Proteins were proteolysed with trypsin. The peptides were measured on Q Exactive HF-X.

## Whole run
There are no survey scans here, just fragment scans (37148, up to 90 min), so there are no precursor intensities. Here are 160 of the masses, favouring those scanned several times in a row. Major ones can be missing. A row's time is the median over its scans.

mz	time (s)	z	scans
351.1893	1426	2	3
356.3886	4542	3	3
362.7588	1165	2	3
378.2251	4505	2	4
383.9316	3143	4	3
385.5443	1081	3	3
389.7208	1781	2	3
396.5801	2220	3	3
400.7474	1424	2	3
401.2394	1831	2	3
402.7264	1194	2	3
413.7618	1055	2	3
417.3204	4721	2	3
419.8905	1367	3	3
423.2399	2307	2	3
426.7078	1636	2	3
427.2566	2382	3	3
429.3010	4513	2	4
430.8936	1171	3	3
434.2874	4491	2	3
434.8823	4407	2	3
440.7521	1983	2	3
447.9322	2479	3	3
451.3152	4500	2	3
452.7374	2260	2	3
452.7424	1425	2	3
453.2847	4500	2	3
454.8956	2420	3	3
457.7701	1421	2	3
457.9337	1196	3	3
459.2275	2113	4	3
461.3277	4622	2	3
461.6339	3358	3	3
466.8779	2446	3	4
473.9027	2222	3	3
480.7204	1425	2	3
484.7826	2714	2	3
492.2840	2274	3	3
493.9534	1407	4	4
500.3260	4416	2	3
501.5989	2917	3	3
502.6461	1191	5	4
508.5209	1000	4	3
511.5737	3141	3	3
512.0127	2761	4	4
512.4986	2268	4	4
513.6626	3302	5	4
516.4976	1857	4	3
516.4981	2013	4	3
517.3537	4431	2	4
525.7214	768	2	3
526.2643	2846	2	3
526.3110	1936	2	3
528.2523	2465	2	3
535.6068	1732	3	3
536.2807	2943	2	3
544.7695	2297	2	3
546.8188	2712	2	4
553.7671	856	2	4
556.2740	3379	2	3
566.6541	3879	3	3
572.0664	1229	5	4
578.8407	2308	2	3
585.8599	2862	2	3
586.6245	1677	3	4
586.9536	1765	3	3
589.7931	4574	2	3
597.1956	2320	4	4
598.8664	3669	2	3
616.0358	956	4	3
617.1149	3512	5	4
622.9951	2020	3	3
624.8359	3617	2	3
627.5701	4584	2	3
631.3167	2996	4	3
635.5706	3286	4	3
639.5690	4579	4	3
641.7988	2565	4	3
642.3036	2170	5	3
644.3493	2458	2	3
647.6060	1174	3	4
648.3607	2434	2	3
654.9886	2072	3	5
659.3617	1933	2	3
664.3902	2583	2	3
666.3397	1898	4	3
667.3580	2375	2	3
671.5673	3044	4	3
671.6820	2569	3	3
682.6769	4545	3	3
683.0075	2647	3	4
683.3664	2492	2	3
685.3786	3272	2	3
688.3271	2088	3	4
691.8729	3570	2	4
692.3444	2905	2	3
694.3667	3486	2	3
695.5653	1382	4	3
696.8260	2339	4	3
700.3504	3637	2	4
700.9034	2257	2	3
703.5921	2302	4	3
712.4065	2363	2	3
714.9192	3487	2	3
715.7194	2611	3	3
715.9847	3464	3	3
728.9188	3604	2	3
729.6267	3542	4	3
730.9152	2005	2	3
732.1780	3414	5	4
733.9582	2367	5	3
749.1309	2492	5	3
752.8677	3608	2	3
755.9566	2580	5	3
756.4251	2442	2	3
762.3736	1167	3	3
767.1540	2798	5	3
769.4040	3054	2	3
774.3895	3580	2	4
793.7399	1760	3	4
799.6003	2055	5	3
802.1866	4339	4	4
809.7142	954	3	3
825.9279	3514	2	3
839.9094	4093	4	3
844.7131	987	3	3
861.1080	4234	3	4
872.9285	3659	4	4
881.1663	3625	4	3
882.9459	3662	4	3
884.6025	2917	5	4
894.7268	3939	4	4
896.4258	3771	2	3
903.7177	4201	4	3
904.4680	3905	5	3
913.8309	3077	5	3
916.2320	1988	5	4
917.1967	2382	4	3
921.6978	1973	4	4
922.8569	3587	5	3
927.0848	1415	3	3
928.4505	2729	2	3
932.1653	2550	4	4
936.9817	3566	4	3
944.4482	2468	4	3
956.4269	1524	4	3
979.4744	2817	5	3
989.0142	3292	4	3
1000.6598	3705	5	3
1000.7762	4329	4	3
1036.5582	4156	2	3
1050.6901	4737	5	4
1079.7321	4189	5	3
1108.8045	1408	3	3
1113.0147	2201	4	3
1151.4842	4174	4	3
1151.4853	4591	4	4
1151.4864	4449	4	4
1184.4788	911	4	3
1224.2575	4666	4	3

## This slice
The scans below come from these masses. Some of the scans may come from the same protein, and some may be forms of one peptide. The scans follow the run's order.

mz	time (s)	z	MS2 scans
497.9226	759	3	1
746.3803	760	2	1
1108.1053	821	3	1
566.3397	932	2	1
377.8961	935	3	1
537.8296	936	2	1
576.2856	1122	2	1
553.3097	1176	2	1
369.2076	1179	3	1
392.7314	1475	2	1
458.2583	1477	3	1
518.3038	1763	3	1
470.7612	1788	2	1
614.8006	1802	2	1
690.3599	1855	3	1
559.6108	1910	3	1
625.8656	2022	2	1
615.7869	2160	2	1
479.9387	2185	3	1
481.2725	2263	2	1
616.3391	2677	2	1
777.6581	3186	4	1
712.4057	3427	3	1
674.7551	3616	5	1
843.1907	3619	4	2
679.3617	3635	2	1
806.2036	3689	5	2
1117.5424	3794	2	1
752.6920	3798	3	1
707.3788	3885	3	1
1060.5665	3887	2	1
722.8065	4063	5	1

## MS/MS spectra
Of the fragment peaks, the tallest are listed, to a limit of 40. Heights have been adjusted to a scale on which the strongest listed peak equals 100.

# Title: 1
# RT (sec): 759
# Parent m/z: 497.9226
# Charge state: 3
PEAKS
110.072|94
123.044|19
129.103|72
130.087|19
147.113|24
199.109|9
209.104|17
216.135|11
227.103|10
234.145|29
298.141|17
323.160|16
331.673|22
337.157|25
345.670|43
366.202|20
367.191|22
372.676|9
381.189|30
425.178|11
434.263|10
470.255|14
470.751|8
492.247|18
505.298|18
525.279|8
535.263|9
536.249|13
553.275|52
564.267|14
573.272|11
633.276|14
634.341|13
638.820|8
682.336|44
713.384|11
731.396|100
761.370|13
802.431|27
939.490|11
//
Candidates:
#1 KSEAHHAPEASLSK (very high)
Fragment ions:
mz,ion
731.396,y7
110.072,imm. H
129.103,y1-18
553.275,b5
682.336,y13^2
345.670,b6^2
381.189,b7^2
234.145,y2
802.431,y8
337.157,b6-17^2
147.113,y1
366.202,y7^2
130.087,y1-17
505.298,y5
492.247,precursor-17^3
209.104,internal AH
298.141,internal APE
564.267,b11-18^2
761.370,b7
634.341,y6
536.249,b5-17
425.178,internal SEAH
939.490,y9
573.272,b11^2
216.135,b2
713.384,y7-18
227.103,internal PE
434.263,y4
372.676,b7-17^2
199.109,b2-17
535.263,b5-18
638.820,y12^2
525.279,a5

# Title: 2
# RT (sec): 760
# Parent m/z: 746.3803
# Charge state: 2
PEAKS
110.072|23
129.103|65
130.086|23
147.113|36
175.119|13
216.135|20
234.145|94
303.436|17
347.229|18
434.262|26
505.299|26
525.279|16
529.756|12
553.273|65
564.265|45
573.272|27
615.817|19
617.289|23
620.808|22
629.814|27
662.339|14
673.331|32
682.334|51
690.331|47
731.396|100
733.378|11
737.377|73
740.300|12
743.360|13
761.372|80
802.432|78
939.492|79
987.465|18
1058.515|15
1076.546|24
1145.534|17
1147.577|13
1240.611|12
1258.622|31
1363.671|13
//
Same neutral mass as scan 1, at another charge and at about the same time. Recurring here: scan 1's y1, y2, y4, y5, y7, y8, y9 and y13^2.
Candidates:
#1 KSEAHHAPEASLSK (very high)
Fragment ions:
mz,ion
731.396,y7
234.145,y2
761.372,b7
939.492,y9
802.432,y8
737.377,precursor-18^2
129.103,y1-18
553.273,b5
682.334,y13^2
690.331,b6
564.265,b11-18^2
147.113,y1
673.331,b13^2
1258.622,b12
629.814,b12^2
573.272,b11^2
505.299,y5
434.262,y4
1076.546,y10
130.086,y1-17
110.072,imm. H
620.808,b12-18^2
216.135,b2
347.229,y3
987.465,b9
1145.534,b11
525.279,a5
662.339,a6
1363.671,y13
1147.577,y11
743.360,b7-18
1240.611,b12-18
529.756,b10^2
733.378,a7

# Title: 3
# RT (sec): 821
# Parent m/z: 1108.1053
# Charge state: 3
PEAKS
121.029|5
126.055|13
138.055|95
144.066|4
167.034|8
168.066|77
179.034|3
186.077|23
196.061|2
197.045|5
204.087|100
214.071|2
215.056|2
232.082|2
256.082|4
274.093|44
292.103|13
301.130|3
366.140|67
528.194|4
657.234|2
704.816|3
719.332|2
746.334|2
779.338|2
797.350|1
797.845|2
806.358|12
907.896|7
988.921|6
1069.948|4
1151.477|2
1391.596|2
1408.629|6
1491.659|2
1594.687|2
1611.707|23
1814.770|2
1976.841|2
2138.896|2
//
Candidates: no reliable match

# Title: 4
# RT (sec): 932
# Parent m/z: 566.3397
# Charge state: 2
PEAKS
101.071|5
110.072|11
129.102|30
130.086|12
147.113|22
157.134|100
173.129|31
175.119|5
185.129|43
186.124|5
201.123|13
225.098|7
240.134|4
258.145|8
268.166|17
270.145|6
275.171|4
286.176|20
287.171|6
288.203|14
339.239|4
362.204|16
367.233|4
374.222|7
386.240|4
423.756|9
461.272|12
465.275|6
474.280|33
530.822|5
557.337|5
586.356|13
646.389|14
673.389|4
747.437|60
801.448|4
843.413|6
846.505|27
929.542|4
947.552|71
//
Candidates:
#1 AITVTK[+57.0215]VSQK (high)
Fragment ions:
mz,ion
157.134,a2
947.552,y8
747.437,y6
185.129,b2
474.280,y8^2
173.129,internal TV-28
129.102,y1-18
846.505,y7
147.113,y1
286.176,b3
268.166,b3-18
362.204,y3
646.389,y5
201.123,internal TV
130.086,y1-17
461.272,y4
423.756,y7^2
258.145,y2-17
374.222,y6^2
465.275,y8-18^2
287.171,internal TK[+57.0215]
530.822,y9^2
557.337,precursor-18^2
101.071,imm. Q
367.233,b4-18
386.240,internal VTK[+57.0215]
275.171,y2
929.542,y8-18

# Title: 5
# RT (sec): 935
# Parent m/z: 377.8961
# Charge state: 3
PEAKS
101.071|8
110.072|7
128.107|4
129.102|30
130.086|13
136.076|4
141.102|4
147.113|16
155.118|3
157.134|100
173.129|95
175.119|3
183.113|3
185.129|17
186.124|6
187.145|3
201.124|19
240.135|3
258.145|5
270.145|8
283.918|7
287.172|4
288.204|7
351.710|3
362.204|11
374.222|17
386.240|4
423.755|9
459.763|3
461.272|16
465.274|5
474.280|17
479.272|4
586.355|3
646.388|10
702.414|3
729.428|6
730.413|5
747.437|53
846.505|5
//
The same neutral mass as scan 4, at another charge and at about the same time. Shared peaks include that scan's y3, y4, y5, y6, y6^2, y7, y7^2 and y8^2.
Candidates:
#1 AITVTK[+57.0215]VSQK (high)
Fragment ions:
mz,ion
157.134,a2
173.129,internal TV-28
747.437,y6
129.102,y1-18
201.124,internal TV
474.280,y8^2
374.222,y6^2
185.129,b2
461.272,y4
147.113,y1
130.086,y1-17
362.204,y3
646.388,y5
423.755,y7^2
101.071,imm. Q
729.428,y6-18
258.145,y2-17
846.505,y7
730.413,y6-17
465.274,y8-18^2
386.240,internal VTK[+57.0215]
287.172,internal TK[+57.0215]
183.113,internal TV-18

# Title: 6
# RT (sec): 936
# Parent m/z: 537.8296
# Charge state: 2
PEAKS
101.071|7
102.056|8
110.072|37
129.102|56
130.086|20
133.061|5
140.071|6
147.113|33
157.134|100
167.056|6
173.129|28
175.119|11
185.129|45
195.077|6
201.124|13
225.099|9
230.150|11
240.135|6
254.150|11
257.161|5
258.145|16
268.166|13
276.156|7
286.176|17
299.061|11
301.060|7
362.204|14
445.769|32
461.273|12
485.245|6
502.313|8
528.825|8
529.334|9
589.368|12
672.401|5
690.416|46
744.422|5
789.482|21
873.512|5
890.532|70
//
Compared with scan 4, this peptide measures about 57.02 Da lighter. Recurring here: scan 4's b2, b3, y1, y3 and y4. Shifted by that mass, divided by the ion's charge: that scan's y5 to 589.368, y6 to 690.416, y7 to 789.482, y8 to 890.532, y8^2 to 445.769.
Candidates:
#1 AITVTKVSQK (very high)
Fragment ions:
mz,ion
157.134,a2
890.532,y8
129.102,y1-18
690.416,y6
185.129,b2
147.113,y1
445.769,y8^2
173.129,internal TV-28
789.482,y7
130.086,y1-17
286.176,b3
258.145,y2-17
362.204,y3
201.124,internal TV
268.166,b3-18
589.368,y5
461.273,y4
230.150,internal TK
502.313,y9^2
528.825,precursor-18^2
101.071,imm. Q
257.161,y2-18
873.512,y8-17
672.401,y6-18

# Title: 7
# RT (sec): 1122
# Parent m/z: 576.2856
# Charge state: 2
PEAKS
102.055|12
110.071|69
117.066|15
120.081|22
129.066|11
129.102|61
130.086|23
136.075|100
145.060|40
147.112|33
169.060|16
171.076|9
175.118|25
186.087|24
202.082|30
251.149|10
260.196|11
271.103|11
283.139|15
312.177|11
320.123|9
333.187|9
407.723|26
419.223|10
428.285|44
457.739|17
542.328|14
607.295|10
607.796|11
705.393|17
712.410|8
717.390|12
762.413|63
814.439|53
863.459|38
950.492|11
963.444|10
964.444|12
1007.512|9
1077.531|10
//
Candidates:
#1 SGGSTGYNPALK (very high)
Fragment ions:
mz,ion
136.075,imm. Y
762.413,y7
129.102,y1-18
428.285,y4
145.060,b2
863.459,y8
147.112,y1
202.082,b3
130.086,y1-17
705.393,y6
283.139,internal NPA
117.066,a2
542.328,y5
260.196,y2
950.492,y9
271.103,b4-18
1007.512,y10

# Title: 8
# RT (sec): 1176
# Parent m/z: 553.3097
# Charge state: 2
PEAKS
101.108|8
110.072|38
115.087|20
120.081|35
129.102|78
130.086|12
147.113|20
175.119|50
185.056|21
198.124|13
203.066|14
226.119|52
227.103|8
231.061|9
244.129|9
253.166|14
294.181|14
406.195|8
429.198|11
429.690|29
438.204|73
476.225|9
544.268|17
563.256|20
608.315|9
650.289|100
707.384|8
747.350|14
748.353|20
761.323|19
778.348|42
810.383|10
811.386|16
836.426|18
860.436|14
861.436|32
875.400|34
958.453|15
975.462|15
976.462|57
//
Candidates:
#1 LREVFNTAR (high)
Fragment ions:
mz,ion
175.119,y1
120.081,imm. F
836.426,y7
253.166,b2-17
608.315,y5
707.384,y6

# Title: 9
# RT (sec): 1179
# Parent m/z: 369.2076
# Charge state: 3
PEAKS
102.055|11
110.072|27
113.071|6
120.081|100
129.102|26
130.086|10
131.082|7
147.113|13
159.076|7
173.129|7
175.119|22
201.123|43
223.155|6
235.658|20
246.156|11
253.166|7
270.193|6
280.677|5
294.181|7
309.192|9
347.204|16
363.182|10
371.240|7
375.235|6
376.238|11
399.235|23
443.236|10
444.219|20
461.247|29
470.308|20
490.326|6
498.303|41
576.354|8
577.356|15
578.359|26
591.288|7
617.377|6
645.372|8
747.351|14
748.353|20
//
Candidates:
#1 LREVFNTAR (very high)
Fragment ions:
mz,ion
120.081,imm. F
498.303,b4
461.247,y4
399.235,b3
175.119,y1
470.308,a4
444.219,y4-17
347.204,y3
102.055,imm. E
246.156,y2
443.236,y4-18
645.372,b5
253.166,b2-17
591.288,y5-17
371.240,a3
617.377,a5
270.193,b2

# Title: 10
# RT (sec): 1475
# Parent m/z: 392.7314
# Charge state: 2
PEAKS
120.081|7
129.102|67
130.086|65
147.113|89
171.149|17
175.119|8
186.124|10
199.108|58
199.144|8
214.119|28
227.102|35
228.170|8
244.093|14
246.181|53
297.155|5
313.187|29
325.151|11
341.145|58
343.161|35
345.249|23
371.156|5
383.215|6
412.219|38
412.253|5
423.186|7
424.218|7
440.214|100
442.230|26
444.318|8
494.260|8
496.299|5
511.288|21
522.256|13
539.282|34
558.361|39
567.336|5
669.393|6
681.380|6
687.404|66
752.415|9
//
Candidates:
#1 PENVVVK (very high)
Fragment ions:
mz,ion
440.214,b4
147.113,y1
129.102,y1-18
687.404,y6
130.086,y1-17
341.145,b3
199.108,a2
246.181,y2
558.361,y5
412.219,a4
227.102,b2
343.161,internal ENV
539.282,b5
313.187,internal NVV
214.119,internal NV
442.230,internal ENVV
345.249,y3
511.288,a5
171.149,internal VV-28
244.093,internal EN
522.256,b5-17
325.151,internal ENV-18
186.124,internal NV-28
228.170,y2-18
199.144,internal VV
444.318,y4
423.186,b4-17
669.393,y6-18
412.253,internal NVVV

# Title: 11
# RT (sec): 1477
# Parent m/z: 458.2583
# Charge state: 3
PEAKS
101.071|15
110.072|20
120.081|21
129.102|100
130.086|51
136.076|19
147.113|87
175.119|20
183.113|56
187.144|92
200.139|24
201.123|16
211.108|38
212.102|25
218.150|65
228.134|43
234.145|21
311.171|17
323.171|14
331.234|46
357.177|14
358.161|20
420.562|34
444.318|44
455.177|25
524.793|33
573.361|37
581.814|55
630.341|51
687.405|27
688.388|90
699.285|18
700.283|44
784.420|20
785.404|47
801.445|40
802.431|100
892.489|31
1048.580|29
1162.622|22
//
Candidates:
#1 IPNGVYRPELSK (very high)
Fragment ions:
mz,ion
129.102,y1-18
147.113,y1
581.814,y10^2
630.341,y11^2
130.086,y1-17
420.562,y11^3
524.793,y9^2
892.489,y7
1048.580,y9
1162.622,y10
234.145,y2
136.076,imm. Y
Further peaks fit a co-eluting peptide: LNNELLAK (2+), giving y2 218.150, b2 228.134, y3 331.234, y4 444.318, y5 573.361, y6 687.405, y7 801.445

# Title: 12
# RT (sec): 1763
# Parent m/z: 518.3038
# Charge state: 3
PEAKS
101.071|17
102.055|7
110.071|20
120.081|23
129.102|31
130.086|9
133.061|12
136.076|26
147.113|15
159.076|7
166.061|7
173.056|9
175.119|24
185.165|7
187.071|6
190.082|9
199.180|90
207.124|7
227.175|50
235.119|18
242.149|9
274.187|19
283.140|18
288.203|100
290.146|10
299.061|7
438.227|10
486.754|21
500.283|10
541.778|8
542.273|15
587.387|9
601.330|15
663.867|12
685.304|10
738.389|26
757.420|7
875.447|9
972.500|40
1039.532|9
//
Candidates:
#1 LLLIQPHHTPDLR (very high)
Fragment ions:
mz,ion
288.203,y2
199.180,a2
227.175,b2
972.500,y8
738.389,y6
175.119,y1
486.754,y8^2
110.071,imm. H
235.119,internal PH
101.071,imm. Q
601.330,y5
542.273,y9-17^2
663.867,y11^2
500.283,y4
438.227,y7^2
685.304,internal PHHTPD
875.447,y7
242.149,internal IQ
541.778,y9-18^2
207.124,internal PH-28

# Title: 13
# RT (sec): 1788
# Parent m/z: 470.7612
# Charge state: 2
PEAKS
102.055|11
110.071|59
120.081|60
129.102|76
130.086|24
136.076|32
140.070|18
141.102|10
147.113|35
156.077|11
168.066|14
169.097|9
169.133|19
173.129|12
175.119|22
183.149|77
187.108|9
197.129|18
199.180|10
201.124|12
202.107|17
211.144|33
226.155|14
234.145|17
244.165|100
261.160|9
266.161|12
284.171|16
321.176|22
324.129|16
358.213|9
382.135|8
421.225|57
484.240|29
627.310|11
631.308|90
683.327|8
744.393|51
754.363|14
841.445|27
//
Candidates:
#1 VPIFYSSK (very high)
Fragment ions:
mz,ion
631.308,y5
183.149,internal PI-28
129.102,y1-18
120.081,imm. F
421.225,y7^2
744.393,y6
147.113,y1
211.144,internal PI
136.076,imm. Y
484.240,y4
841.445,y7
130.086,y1-17
321.176,y3
169.133,a2
197.129,b2
234.145,y2
358.213,internal PIF
261.160,internal IF

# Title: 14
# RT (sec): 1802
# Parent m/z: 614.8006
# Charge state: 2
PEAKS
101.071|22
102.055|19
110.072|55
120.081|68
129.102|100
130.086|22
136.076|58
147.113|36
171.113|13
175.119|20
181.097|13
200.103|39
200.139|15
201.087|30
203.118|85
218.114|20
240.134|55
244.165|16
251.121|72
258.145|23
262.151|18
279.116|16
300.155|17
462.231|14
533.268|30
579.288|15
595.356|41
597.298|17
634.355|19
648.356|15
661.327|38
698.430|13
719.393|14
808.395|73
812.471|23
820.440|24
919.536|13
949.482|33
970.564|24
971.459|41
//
Candidates:
#1 GSLYFQAAESR (very high)
Fragment ions:
mz,ion
808.395,y7
120.081,imm. F
136.076,imm. Y
240.134,b3-18
971.459,y8
661.327,y6
533.268,y5
258.145,b3
101.071,imm. Q
175.119,y1
102.055,imm. E
262.151,y2
462.231,y4

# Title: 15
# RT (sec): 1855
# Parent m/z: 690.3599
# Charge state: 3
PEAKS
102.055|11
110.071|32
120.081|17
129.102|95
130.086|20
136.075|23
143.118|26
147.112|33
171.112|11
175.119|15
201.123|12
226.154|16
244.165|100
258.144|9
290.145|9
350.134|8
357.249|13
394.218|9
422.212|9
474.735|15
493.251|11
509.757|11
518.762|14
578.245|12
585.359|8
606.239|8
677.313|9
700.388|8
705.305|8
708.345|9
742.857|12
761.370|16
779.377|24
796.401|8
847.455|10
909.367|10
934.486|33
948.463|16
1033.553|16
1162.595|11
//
Candidates:
#1 AVNHANTAKEVSFDVELPK (very high)
Fragment ions:
mz,ion
244.165,y2
129.102,y1-18
147.112,y1
934.486,y8
110.071,imm. H
143.118,a2
779.377,b8
130.086,y1-17
120.081,imm. F
1033.553,y9
226.154,y2-18
761.370,b8-18
518.762,b10^2
357.249,y3
742.857,b14^2
102.055,imm. E
171.112,b2
1162.595,y10
509.757,b10-18^2
493.251,b5
847.455,y7
422.212,b4
258.144,internal KE
394.218,a4
708.345,b7
350.134,internal SFD
585.359,y5
700.388,y6

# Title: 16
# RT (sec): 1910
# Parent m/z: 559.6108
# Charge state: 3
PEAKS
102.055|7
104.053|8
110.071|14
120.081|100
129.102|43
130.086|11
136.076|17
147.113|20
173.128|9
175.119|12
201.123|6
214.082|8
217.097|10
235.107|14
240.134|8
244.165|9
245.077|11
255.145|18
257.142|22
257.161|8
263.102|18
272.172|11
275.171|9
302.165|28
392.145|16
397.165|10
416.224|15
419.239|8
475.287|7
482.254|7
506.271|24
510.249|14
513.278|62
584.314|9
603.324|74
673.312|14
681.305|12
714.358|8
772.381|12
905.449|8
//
Candidates:
#1 MAGHIYVSGSAPSFPR (very high)
Fragment ions:
mz,ion
120.081,imm. F
603.324,y5
513.278,internal HIYV
302.165,y5^2
506.271,y4
255.145,y2-17
136.076,imm. Y
510.249,b5
673.312,b6
110.071,imm. H
235.107,internal SF
772.381,b7
175.119,y1
272.172,y2
217.097,internal SF-18
397.165,b4
104.053,imm. M
905.449,y9
419.239,y3
482.254,a5

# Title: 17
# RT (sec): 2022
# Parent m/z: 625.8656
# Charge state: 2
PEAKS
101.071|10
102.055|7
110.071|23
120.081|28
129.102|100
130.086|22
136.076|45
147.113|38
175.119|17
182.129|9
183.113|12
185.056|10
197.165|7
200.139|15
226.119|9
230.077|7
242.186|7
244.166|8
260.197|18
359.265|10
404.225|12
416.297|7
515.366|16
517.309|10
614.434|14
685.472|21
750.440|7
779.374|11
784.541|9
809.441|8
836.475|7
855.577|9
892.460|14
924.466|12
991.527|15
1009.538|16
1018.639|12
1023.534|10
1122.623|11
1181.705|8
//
Candidates:
#1 KLMQYDIVIK (very high)
Fragment ions:
mz,ion
129.102,y1-18
136.076,imm. Y
147.113,y1
130.086,y1-17
260.197,y2
1009.538,y8
991.527,b8
892.460,b7
779.374,b6
1122.623,y9
359.265,y3
101.071,imm. Q
750.440,y6
242.186,b2

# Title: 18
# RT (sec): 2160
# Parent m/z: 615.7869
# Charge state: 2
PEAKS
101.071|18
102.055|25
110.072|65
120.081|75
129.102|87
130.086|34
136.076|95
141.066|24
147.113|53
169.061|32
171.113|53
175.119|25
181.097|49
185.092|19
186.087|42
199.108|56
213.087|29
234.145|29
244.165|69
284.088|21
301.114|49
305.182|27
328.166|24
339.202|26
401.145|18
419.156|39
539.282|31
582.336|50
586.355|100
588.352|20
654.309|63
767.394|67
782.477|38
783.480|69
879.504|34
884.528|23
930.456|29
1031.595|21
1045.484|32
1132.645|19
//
Candidates:
#1 ANDYLDSFASK (very high)
Fragment ions:
mz,ion
136.076,imm. Y
129.102,y1-18
120.081,imm. F
767.394,y7
654.309,y6
147.113,y1
301.114,b3
186.087,b2
130.086,y1-17
1045.484,y9
169.061,b2-17
539.282,y5
234.145,y2
930.456,y8
305.182,y3
284.088,b3-17

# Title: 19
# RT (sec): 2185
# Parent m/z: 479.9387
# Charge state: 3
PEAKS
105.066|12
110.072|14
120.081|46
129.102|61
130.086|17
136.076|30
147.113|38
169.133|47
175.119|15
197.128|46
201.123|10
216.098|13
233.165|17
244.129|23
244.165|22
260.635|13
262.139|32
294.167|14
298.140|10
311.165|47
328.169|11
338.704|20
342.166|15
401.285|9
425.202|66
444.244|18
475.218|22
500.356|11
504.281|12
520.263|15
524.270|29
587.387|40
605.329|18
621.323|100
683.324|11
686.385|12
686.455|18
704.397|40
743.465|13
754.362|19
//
Candidates:
#1 FLKDTVLPVYDK (very high)
Fragment ions:
mz,ion
621.323,y5
425.202,y3
129.102,y1-18
311.165,y5^2
169.133,internal PV-28
120.081,imm. F
197.128,internal PV
704.397,b6
147.113,y1
262.139,y2
136.076,imm. Y
524.270,y4
244.129,y2-18
475.218,internal PVYD
605.329,b5
444.244,internal KDTV
233.165,a2
130.086,y1-17
686.385,b6-18
504.281,b4
201.123,internal TV
Further peaks fit a co-eluting peptide: RHPEYAVSVLLR (3+), giving y1 175.119, b2 294.167, y3 401.285, y4 500.356, b4 520.263, y5 587.387, b5 683.324, y6 686.455, b6 754.362

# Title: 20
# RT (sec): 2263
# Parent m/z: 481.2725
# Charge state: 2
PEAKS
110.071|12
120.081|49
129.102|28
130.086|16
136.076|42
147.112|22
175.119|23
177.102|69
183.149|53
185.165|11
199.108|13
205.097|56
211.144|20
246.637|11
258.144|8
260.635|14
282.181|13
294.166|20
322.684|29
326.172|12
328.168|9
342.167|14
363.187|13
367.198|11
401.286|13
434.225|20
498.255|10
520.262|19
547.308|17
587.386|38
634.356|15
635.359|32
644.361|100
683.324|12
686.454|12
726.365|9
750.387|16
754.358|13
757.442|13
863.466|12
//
Candidates:
#1 GFLPLASEK (very high)
Fragment ions:
mz,ion
644.361,y6
177.102,a2
205.097,b2
183.149,internal LP-28
120.081,imm. F
322.684,y6^2
129.102,y1-18
147.112,y1
434.225,y4
211.144,internal LP
547.308,y5
130.086,y1-17
282.181,internal PLA
757.442,y7
363.187,y3
498.255,internal PLASE
258.144,y2-18
Further peaks fit a co-eluting peptide: RHPEYAVSVLLR (3+), giving y1 175.119, b2 294.166, y3 401.286, b4 520.262, y5 587.386, b5 683.324, y6 686.454, b6 754.358

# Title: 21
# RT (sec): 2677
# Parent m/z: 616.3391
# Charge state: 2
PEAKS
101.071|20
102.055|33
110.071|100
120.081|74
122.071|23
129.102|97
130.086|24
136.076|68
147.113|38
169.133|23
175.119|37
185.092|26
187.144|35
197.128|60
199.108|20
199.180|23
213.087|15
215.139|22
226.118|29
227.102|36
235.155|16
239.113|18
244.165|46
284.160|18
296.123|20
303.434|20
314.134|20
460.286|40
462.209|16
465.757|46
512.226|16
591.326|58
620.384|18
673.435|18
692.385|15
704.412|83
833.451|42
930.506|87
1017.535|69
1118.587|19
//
Candidates:
#1 LTSPELMALTR (very high)
Fragment ions:
mz,ion
930.506,y8
704.412,y6
1017.535,y9
197.128,b2-18
591.326,y5
465.757,y8^2
833.451,y7
460.286,y4
175.119,y1
227.102,internal PE
187.144,a2
102.055,imm. E
185.092,internal SP
215.139,b2
314.134,internal SPE
199.108,internal PE-28
296.123,internal SPE-18
1118.587,y10
284.160,b3-18

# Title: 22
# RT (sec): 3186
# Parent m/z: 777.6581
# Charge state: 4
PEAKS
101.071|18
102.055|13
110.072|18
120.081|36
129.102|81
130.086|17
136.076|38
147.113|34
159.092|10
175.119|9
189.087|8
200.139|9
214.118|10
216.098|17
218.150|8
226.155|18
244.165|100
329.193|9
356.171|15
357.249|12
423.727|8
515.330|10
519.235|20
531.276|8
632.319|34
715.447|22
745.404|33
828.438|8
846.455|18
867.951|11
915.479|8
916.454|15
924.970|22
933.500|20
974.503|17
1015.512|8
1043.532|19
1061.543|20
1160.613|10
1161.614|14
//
Candidates:
#1 FAHYIITSQVVNSADTAKEVSFNVEIPK (very high)
Fragment ions:
mz,ion
244.165,y2
129.102,y1-18
136.076,imm. Y
120.081,imm. F
632.319,b5
147.113,y1
745.404,b6
924.970,y17^2
519.235,b4
1061.543,b9
1043.532,b9-18
101.071,imm. Q
846.455,b7
226.155,y2-18
110.072,imm. H
130.086,y1-17
216.098,internal SQ
974.503,y18^2
356.171,b3
916.454,y17-17^2
1161.614,y10
102.055,imm. E
357.249,y3
867.951,y16^2
1160.613,b10
214.118,internal VN
200.139,internal AK
531.276,b9^2
423.727,b7^2
189.087,internal TS
915.479,b8-18
828.438,b7-18

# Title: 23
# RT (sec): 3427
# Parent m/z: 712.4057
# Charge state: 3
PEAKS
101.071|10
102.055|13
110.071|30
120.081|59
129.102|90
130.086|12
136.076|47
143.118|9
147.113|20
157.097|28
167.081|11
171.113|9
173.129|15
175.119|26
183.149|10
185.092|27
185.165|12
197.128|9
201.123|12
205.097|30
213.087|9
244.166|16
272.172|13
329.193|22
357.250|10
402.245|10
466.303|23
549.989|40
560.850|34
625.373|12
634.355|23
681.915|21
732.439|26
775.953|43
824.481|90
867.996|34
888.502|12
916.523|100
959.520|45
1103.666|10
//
Candidates:
#1 FGVPSPSTLEPQLRPLLQR (very high)
Fragment ions:
mz,ion
916.523,y16^2
129.102,internal GV-28
824.481,y14^2
120.081,imm. F
775.953,y13^2
560.850,y9^2
867.996,y15^2
205.097,b2
157.097,internal GV
185.092,internal PS
732.439,y12^2
175.119,y1
681.915,y11^2
102.055,imm. E
625.373,y10^2
167.081,internal PS-18
1103.666,y9-17
101.071,imm. Q
197.128,internal VP

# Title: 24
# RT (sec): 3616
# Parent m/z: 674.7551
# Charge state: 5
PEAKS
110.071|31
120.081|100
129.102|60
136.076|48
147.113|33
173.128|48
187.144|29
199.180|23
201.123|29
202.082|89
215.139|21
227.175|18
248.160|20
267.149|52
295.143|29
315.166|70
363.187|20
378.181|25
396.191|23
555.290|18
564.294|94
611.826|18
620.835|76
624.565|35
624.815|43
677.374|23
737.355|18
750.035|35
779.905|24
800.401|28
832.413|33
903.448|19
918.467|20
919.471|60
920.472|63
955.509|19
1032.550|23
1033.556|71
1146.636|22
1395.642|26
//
Candidates:
#1 FFTLLSGSLNSHGLELNADILGTDKINSGAHK (low)
Fragment ions:
mz,ion
120.081,imm. F
564.294,y11^2
620.835,y12^2
1033.556,y20^2
315.166,internal SLN
129.102,y1-18
267.149,a2
147.113,y1
110.071,imm. H
295.143,b2
378.181,b3-18
396.191,b3
677.374,y13^2
555.290,y11-18^2
611.826,y12-18^2

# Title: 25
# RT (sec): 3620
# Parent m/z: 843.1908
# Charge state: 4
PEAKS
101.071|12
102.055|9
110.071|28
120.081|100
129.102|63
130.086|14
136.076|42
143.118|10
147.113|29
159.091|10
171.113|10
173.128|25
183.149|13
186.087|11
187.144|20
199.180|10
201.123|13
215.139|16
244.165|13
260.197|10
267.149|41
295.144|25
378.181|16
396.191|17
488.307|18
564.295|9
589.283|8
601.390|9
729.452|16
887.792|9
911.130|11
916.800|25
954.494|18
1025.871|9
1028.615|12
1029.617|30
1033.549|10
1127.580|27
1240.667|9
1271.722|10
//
Candidates:
#1 FFTLLSGSLNSHGLELNADILGTDKINSGAHK (high)
Fragment ions:
mz,ion
120.081,imm. F
129.102,y1-18
267.149,a2
147.113,y1
110.071,imm. H
1127.580,y11
295.144,b2
173.128,internal LS-28
916.800,y27^3
187.144,internal TL-28
954.494,y28^3
396.191,b3
378.181,b3-18
215.139,internal TL
130.086,y1-17
201.123,internal LS
171.113,internal GL
143.118,internal GL-28
1033.549,y20^2
1025.871,y30^3
1240.667,y12
102.055,imm. E
887.792,y26^3
564.295,y11^2
Further peaks fit a co-eluting peptide: ANNNNQWLQIDLLK (2+), giving b2 186.087, y2 260.197, y4 488.307, y5 601.390, y6 729.452, y8 1028.615

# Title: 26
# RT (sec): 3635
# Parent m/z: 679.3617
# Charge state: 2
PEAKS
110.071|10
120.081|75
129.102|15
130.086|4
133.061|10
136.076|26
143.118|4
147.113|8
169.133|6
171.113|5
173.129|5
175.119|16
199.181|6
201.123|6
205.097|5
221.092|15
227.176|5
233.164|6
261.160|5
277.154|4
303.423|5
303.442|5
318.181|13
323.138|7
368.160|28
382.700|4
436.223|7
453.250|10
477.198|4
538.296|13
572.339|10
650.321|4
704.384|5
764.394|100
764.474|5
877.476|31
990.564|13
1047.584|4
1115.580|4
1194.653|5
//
Candidates:
#1 YGFLLPESYIR (very high)
Fragment ions:
mz,ion
764.394,y6
120.081,imm. F
877.476,y7
368.160,b3
136.076,imm. Y
175.119,y1
221.092,b2
318.181,internal GFL
990.564,y8
538.296,y4
233.164,internal FL-28
199.181,internal LL-28
1194.653,y10
205.097,internal GF
261.160,internal FL
227.176,internal LL
382.700,y6^2
277.154,internal YI
477.198,internal PESY

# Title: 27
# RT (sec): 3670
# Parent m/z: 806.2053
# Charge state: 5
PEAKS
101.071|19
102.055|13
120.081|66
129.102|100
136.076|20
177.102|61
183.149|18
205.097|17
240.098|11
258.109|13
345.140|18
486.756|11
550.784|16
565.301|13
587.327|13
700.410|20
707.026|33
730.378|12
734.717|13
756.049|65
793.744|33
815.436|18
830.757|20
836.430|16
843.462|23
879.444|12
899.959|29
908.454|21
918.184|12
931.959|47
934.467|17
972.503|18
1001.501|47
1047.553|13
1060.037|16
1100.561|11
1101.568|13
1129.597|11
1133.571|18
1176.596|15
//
Candidates:
#1 GFPIKEDFLEQSEQLFGAKPM[+15.9949]SLTGMKGEDLANINR (moderate)
#2 GFPIKEDFLEQSEQLFGAKPMSLTGM[+15.9949]KGEDLANINR (very low)
Same sequence; the site is what is uncertain.
Fragment ions (first sequence):
mz,ion
120.081,imm. F
756.049,y21^3
177.102,a2
1001.501,y9
931.959,y17^2
793.744,y22^3
707.026,y20^3
899.959,y17-64^2
908.454,y25^3
700.410,y6
101.071,imm. Q
345.140,internal EQS
815.436,y7
1133.571,y21^2
934.467,b8
205.097,b2
1060.037,y20^2
836.430,y23^3
1176.596,b10
565.301,y10^2
587.327,y5
1047.553,b9
258.109,internal EQ
102.055,imm. E
1101.568,y21-64^2
730.378,internal PIKEDF
879.444,y24^3
1129.597,y10
240.098,internal EQ-18

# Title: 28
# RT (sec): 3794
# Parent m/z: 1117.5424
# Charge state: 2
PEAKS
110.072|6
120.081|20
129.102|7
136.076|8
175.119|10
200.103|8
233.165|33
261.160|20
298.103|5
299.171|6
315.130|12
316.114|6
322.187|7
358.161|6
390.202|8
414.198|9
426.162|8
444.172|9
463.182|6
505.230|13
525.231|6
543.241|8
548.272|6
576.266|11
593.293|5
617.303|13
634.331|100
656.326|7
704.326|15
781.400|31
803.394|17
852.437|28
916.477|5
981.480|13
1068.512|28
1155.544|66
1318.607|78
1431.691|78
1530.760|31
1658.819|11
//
Candidates:
#1 FIEDAQVLYSSEAFPTNFR (very high)
Fragment ions:
mz,ion
634.331,y5
1431.691,y12
1318.607,y11
1155.544,y10
233.165,a2
781.400,y6
1530.760,y13
1068.512,y9
852.437,y7
120.081,imm. F
261.160,b2
803.394,b7
704.326,b6
505.230,b4
617.303,y5-17
981.480,y8
315.130,internal DAQ
1658.819,y14
576.266,b5
175.119,y1
444.172,internal EDAQ
414.198,internal DAQV
136.076,imm. Y
390.202,b3
200.103,internal AQ
322.187,y2
548.272,a5
316.114,internal EDA
299.171,internal AQV
358.161,internal IED
298.103,internal EDA-18
916.477,b8

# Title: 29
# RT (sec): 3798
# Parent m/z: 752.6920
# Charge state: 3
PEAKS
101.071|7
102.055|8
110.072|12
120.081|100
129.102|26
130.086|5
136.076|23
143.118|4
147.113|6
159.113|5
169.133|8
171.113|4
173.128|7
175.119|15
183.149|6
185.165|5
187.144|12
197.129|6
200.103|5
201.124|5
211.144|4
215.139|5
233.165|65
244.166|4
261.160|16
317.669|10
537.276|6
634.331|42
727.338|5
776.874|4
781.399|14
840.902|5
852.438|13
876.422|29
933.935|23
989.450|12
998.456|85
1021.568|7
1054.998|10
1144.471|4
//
Candidates: none found

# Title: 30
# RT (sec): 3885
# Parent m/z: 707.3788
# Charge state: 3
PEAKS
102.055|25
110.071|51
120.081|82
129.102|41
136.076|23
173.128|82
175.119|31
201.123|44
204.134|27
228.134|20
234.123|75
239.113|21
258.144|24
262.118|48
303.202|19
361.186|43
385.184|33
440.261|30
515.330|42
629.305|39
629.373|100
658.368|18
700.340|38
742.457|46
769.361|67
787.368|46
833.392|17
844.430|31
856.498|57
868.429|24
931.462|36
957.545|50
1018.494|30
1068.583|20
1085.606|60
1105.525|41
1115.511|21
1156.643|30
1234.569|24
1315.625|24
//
Candidates:
#1 NFVQQFSLAGATNLNGGLLR (very high)
Fragment ions:
mz,ion
629.373,y6
120.081,imm. F
173.128,internal SL-28
234.123,a2
1085.606,y11
856.498,y8
957.545,y9
262.118,b2
742.457,y7
201.123,internal SL
361.186,b3
515.330,y5
175.119,y1
1156.643,y12
1018.494,b9-17
228.134,internal VQ
1068.583,y11-17
833.392,b7-18
Further peaks fit a co-eluting peptide: HTFSGVASVESSSGEAFHVGK (3+), giving y2 204.134, b2 239.113, y3 303.202, y4 440.261, b6 629.305, y6 658.368, b7 700.340, b8 787.368, y8 844.430, y9 931.462, y11 1105.525, y12 1234.569

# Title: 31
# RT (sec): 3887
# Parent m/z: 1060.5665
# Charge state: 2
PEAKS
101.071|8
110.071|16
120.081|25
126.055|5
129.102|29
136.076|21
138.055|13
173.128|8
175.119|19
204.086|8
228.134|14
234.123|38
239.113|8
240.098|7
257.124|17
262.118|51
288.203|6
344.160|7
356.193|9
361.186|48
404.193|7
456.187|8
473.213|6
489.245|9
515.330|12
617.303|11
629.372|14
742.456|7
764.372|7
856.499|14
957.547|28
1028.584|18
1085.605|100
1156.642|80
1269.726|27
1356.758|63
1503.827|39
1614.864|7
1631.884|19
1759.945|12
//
The same neutral mass as scan 30, at another charge and at about the same time. Recurring here: scan 30's y1, y5, y6, y7, y8, y9, y11 and y12.
Candidates:
#1 NFVQQFSLAGATNLNGGLLR (very high)
Fragment ions:
mz,ion
1085.605,y11
1156.642,y12
1356.758,y14
262.118,b2
361.186,b3
1503.827,y15
234.123,a2
957.547,y9
1269.726,y13
120.081,imm. F
1631.884,y16
175.119,y1
1028.584,y10
257.124,internal QQ
856.499,y8
629.372,y6
228.134,internal VQ
1759.945,y17
515.330,y5
617.303,b5
489.245,b4
356.193,internal VQQ
101.071,imm. Q
742.456,y7
764.372,b6
1614.864,y16-17
404.193,internal QQF
344.160,b3-17
288.203,y2

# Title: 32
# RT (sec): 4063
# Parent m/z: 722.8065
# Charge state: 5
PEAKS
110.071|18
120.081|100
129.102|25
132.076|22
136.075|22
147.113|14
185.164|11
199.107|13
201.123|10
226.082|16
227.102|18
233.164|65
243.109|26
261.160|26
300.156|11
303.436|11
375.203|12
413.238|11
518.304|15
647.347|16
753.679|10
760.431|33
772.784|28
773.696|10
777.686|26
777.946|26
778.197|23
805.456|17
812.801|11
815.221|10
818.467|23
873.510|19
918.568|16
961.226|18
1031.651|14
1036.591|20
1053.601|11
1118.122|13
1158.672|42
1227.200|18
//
Candidates:
#1 FLNQPETTLLHPIIQFDRSFLLLILEKNTR (high)
Fragment ions:
mz,ion
120.081,imm. F
233.164,a2
1158.672,y19^2
760.431,y6
772.784,y19^3
261.160,b2
243.109,internal NQ
818.467,y20^3
1036.591,y26^3
873.510,y7
110.071,imm. H
961.226,y24^3
1227.200,y20^2
227.102,internal PE
647.347,y5
518.304,y4
199.107,internal PE-28
375.203,b3
1053.601,y17^2

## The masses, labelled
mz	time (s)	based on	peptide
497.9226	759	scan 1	KSEAHHAPEASLSK
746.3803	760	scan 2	KSEAHHAPEASLSK
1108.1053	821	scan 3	unknown
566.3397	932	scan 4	AITVTK[+57.0215]VSQK
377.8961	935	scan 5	AITVTK[+57.0215]VSQK
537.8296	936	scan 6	AITVTKVSQK
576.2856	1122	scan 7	SGGSTGYNPALK
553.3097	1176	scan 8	LREVFNTAR
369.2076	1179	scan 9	LREVFNTAR
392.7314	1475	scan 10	PENVVVK
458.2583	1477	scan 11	IPNGVYRPELSK
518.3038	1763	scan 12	LLLIQPHHTPDLR
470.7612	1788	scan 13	VPIFYSSK
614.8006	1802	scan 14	GSLYFQAAESR
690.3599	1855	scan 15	AVNHANTAKEVSFDVELPK
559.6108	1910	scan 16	MAGHIYVSGSAPSFPR
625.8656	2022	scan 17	KLMQYDIVIK
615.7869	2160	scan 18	ANDYLDSFASK
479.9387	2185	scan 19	FLKDTVLPVYDK
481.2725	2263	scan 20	GFLPLASEK
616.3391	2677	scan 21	LTSPELMALTR
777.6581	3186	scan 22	FAHYIITSQVVNSADTAKEVSFNVEIPK
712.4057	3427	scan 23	FGVPSPSTLEPQLRPLLQR
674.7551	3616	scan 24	FFTLLSGSLNSHGLELNADILGTDKINSGAHK (uncertain)
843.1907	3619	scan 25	FFTLLSGSLNSHGLELNADILGTDKINSGAHK
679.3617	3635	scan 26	YGFLLPESYIR
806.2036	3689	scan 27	GFPIKEDFLEQSEQLFGAKPM[+15.9949]SLTGMKGEDLANINR (site uncertain)
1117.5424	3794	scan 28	FIEDAQVLYSSEAFPTNFR
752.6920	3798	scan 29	unknown
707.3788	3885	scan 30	NFVQQFSLAGATNLNGGLLR
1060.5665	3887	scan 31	NFVQQFSLAGATNLNGGLLR
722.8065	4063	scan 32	FLNQPETTLLHPIIQFDRSFLLLILEKNTR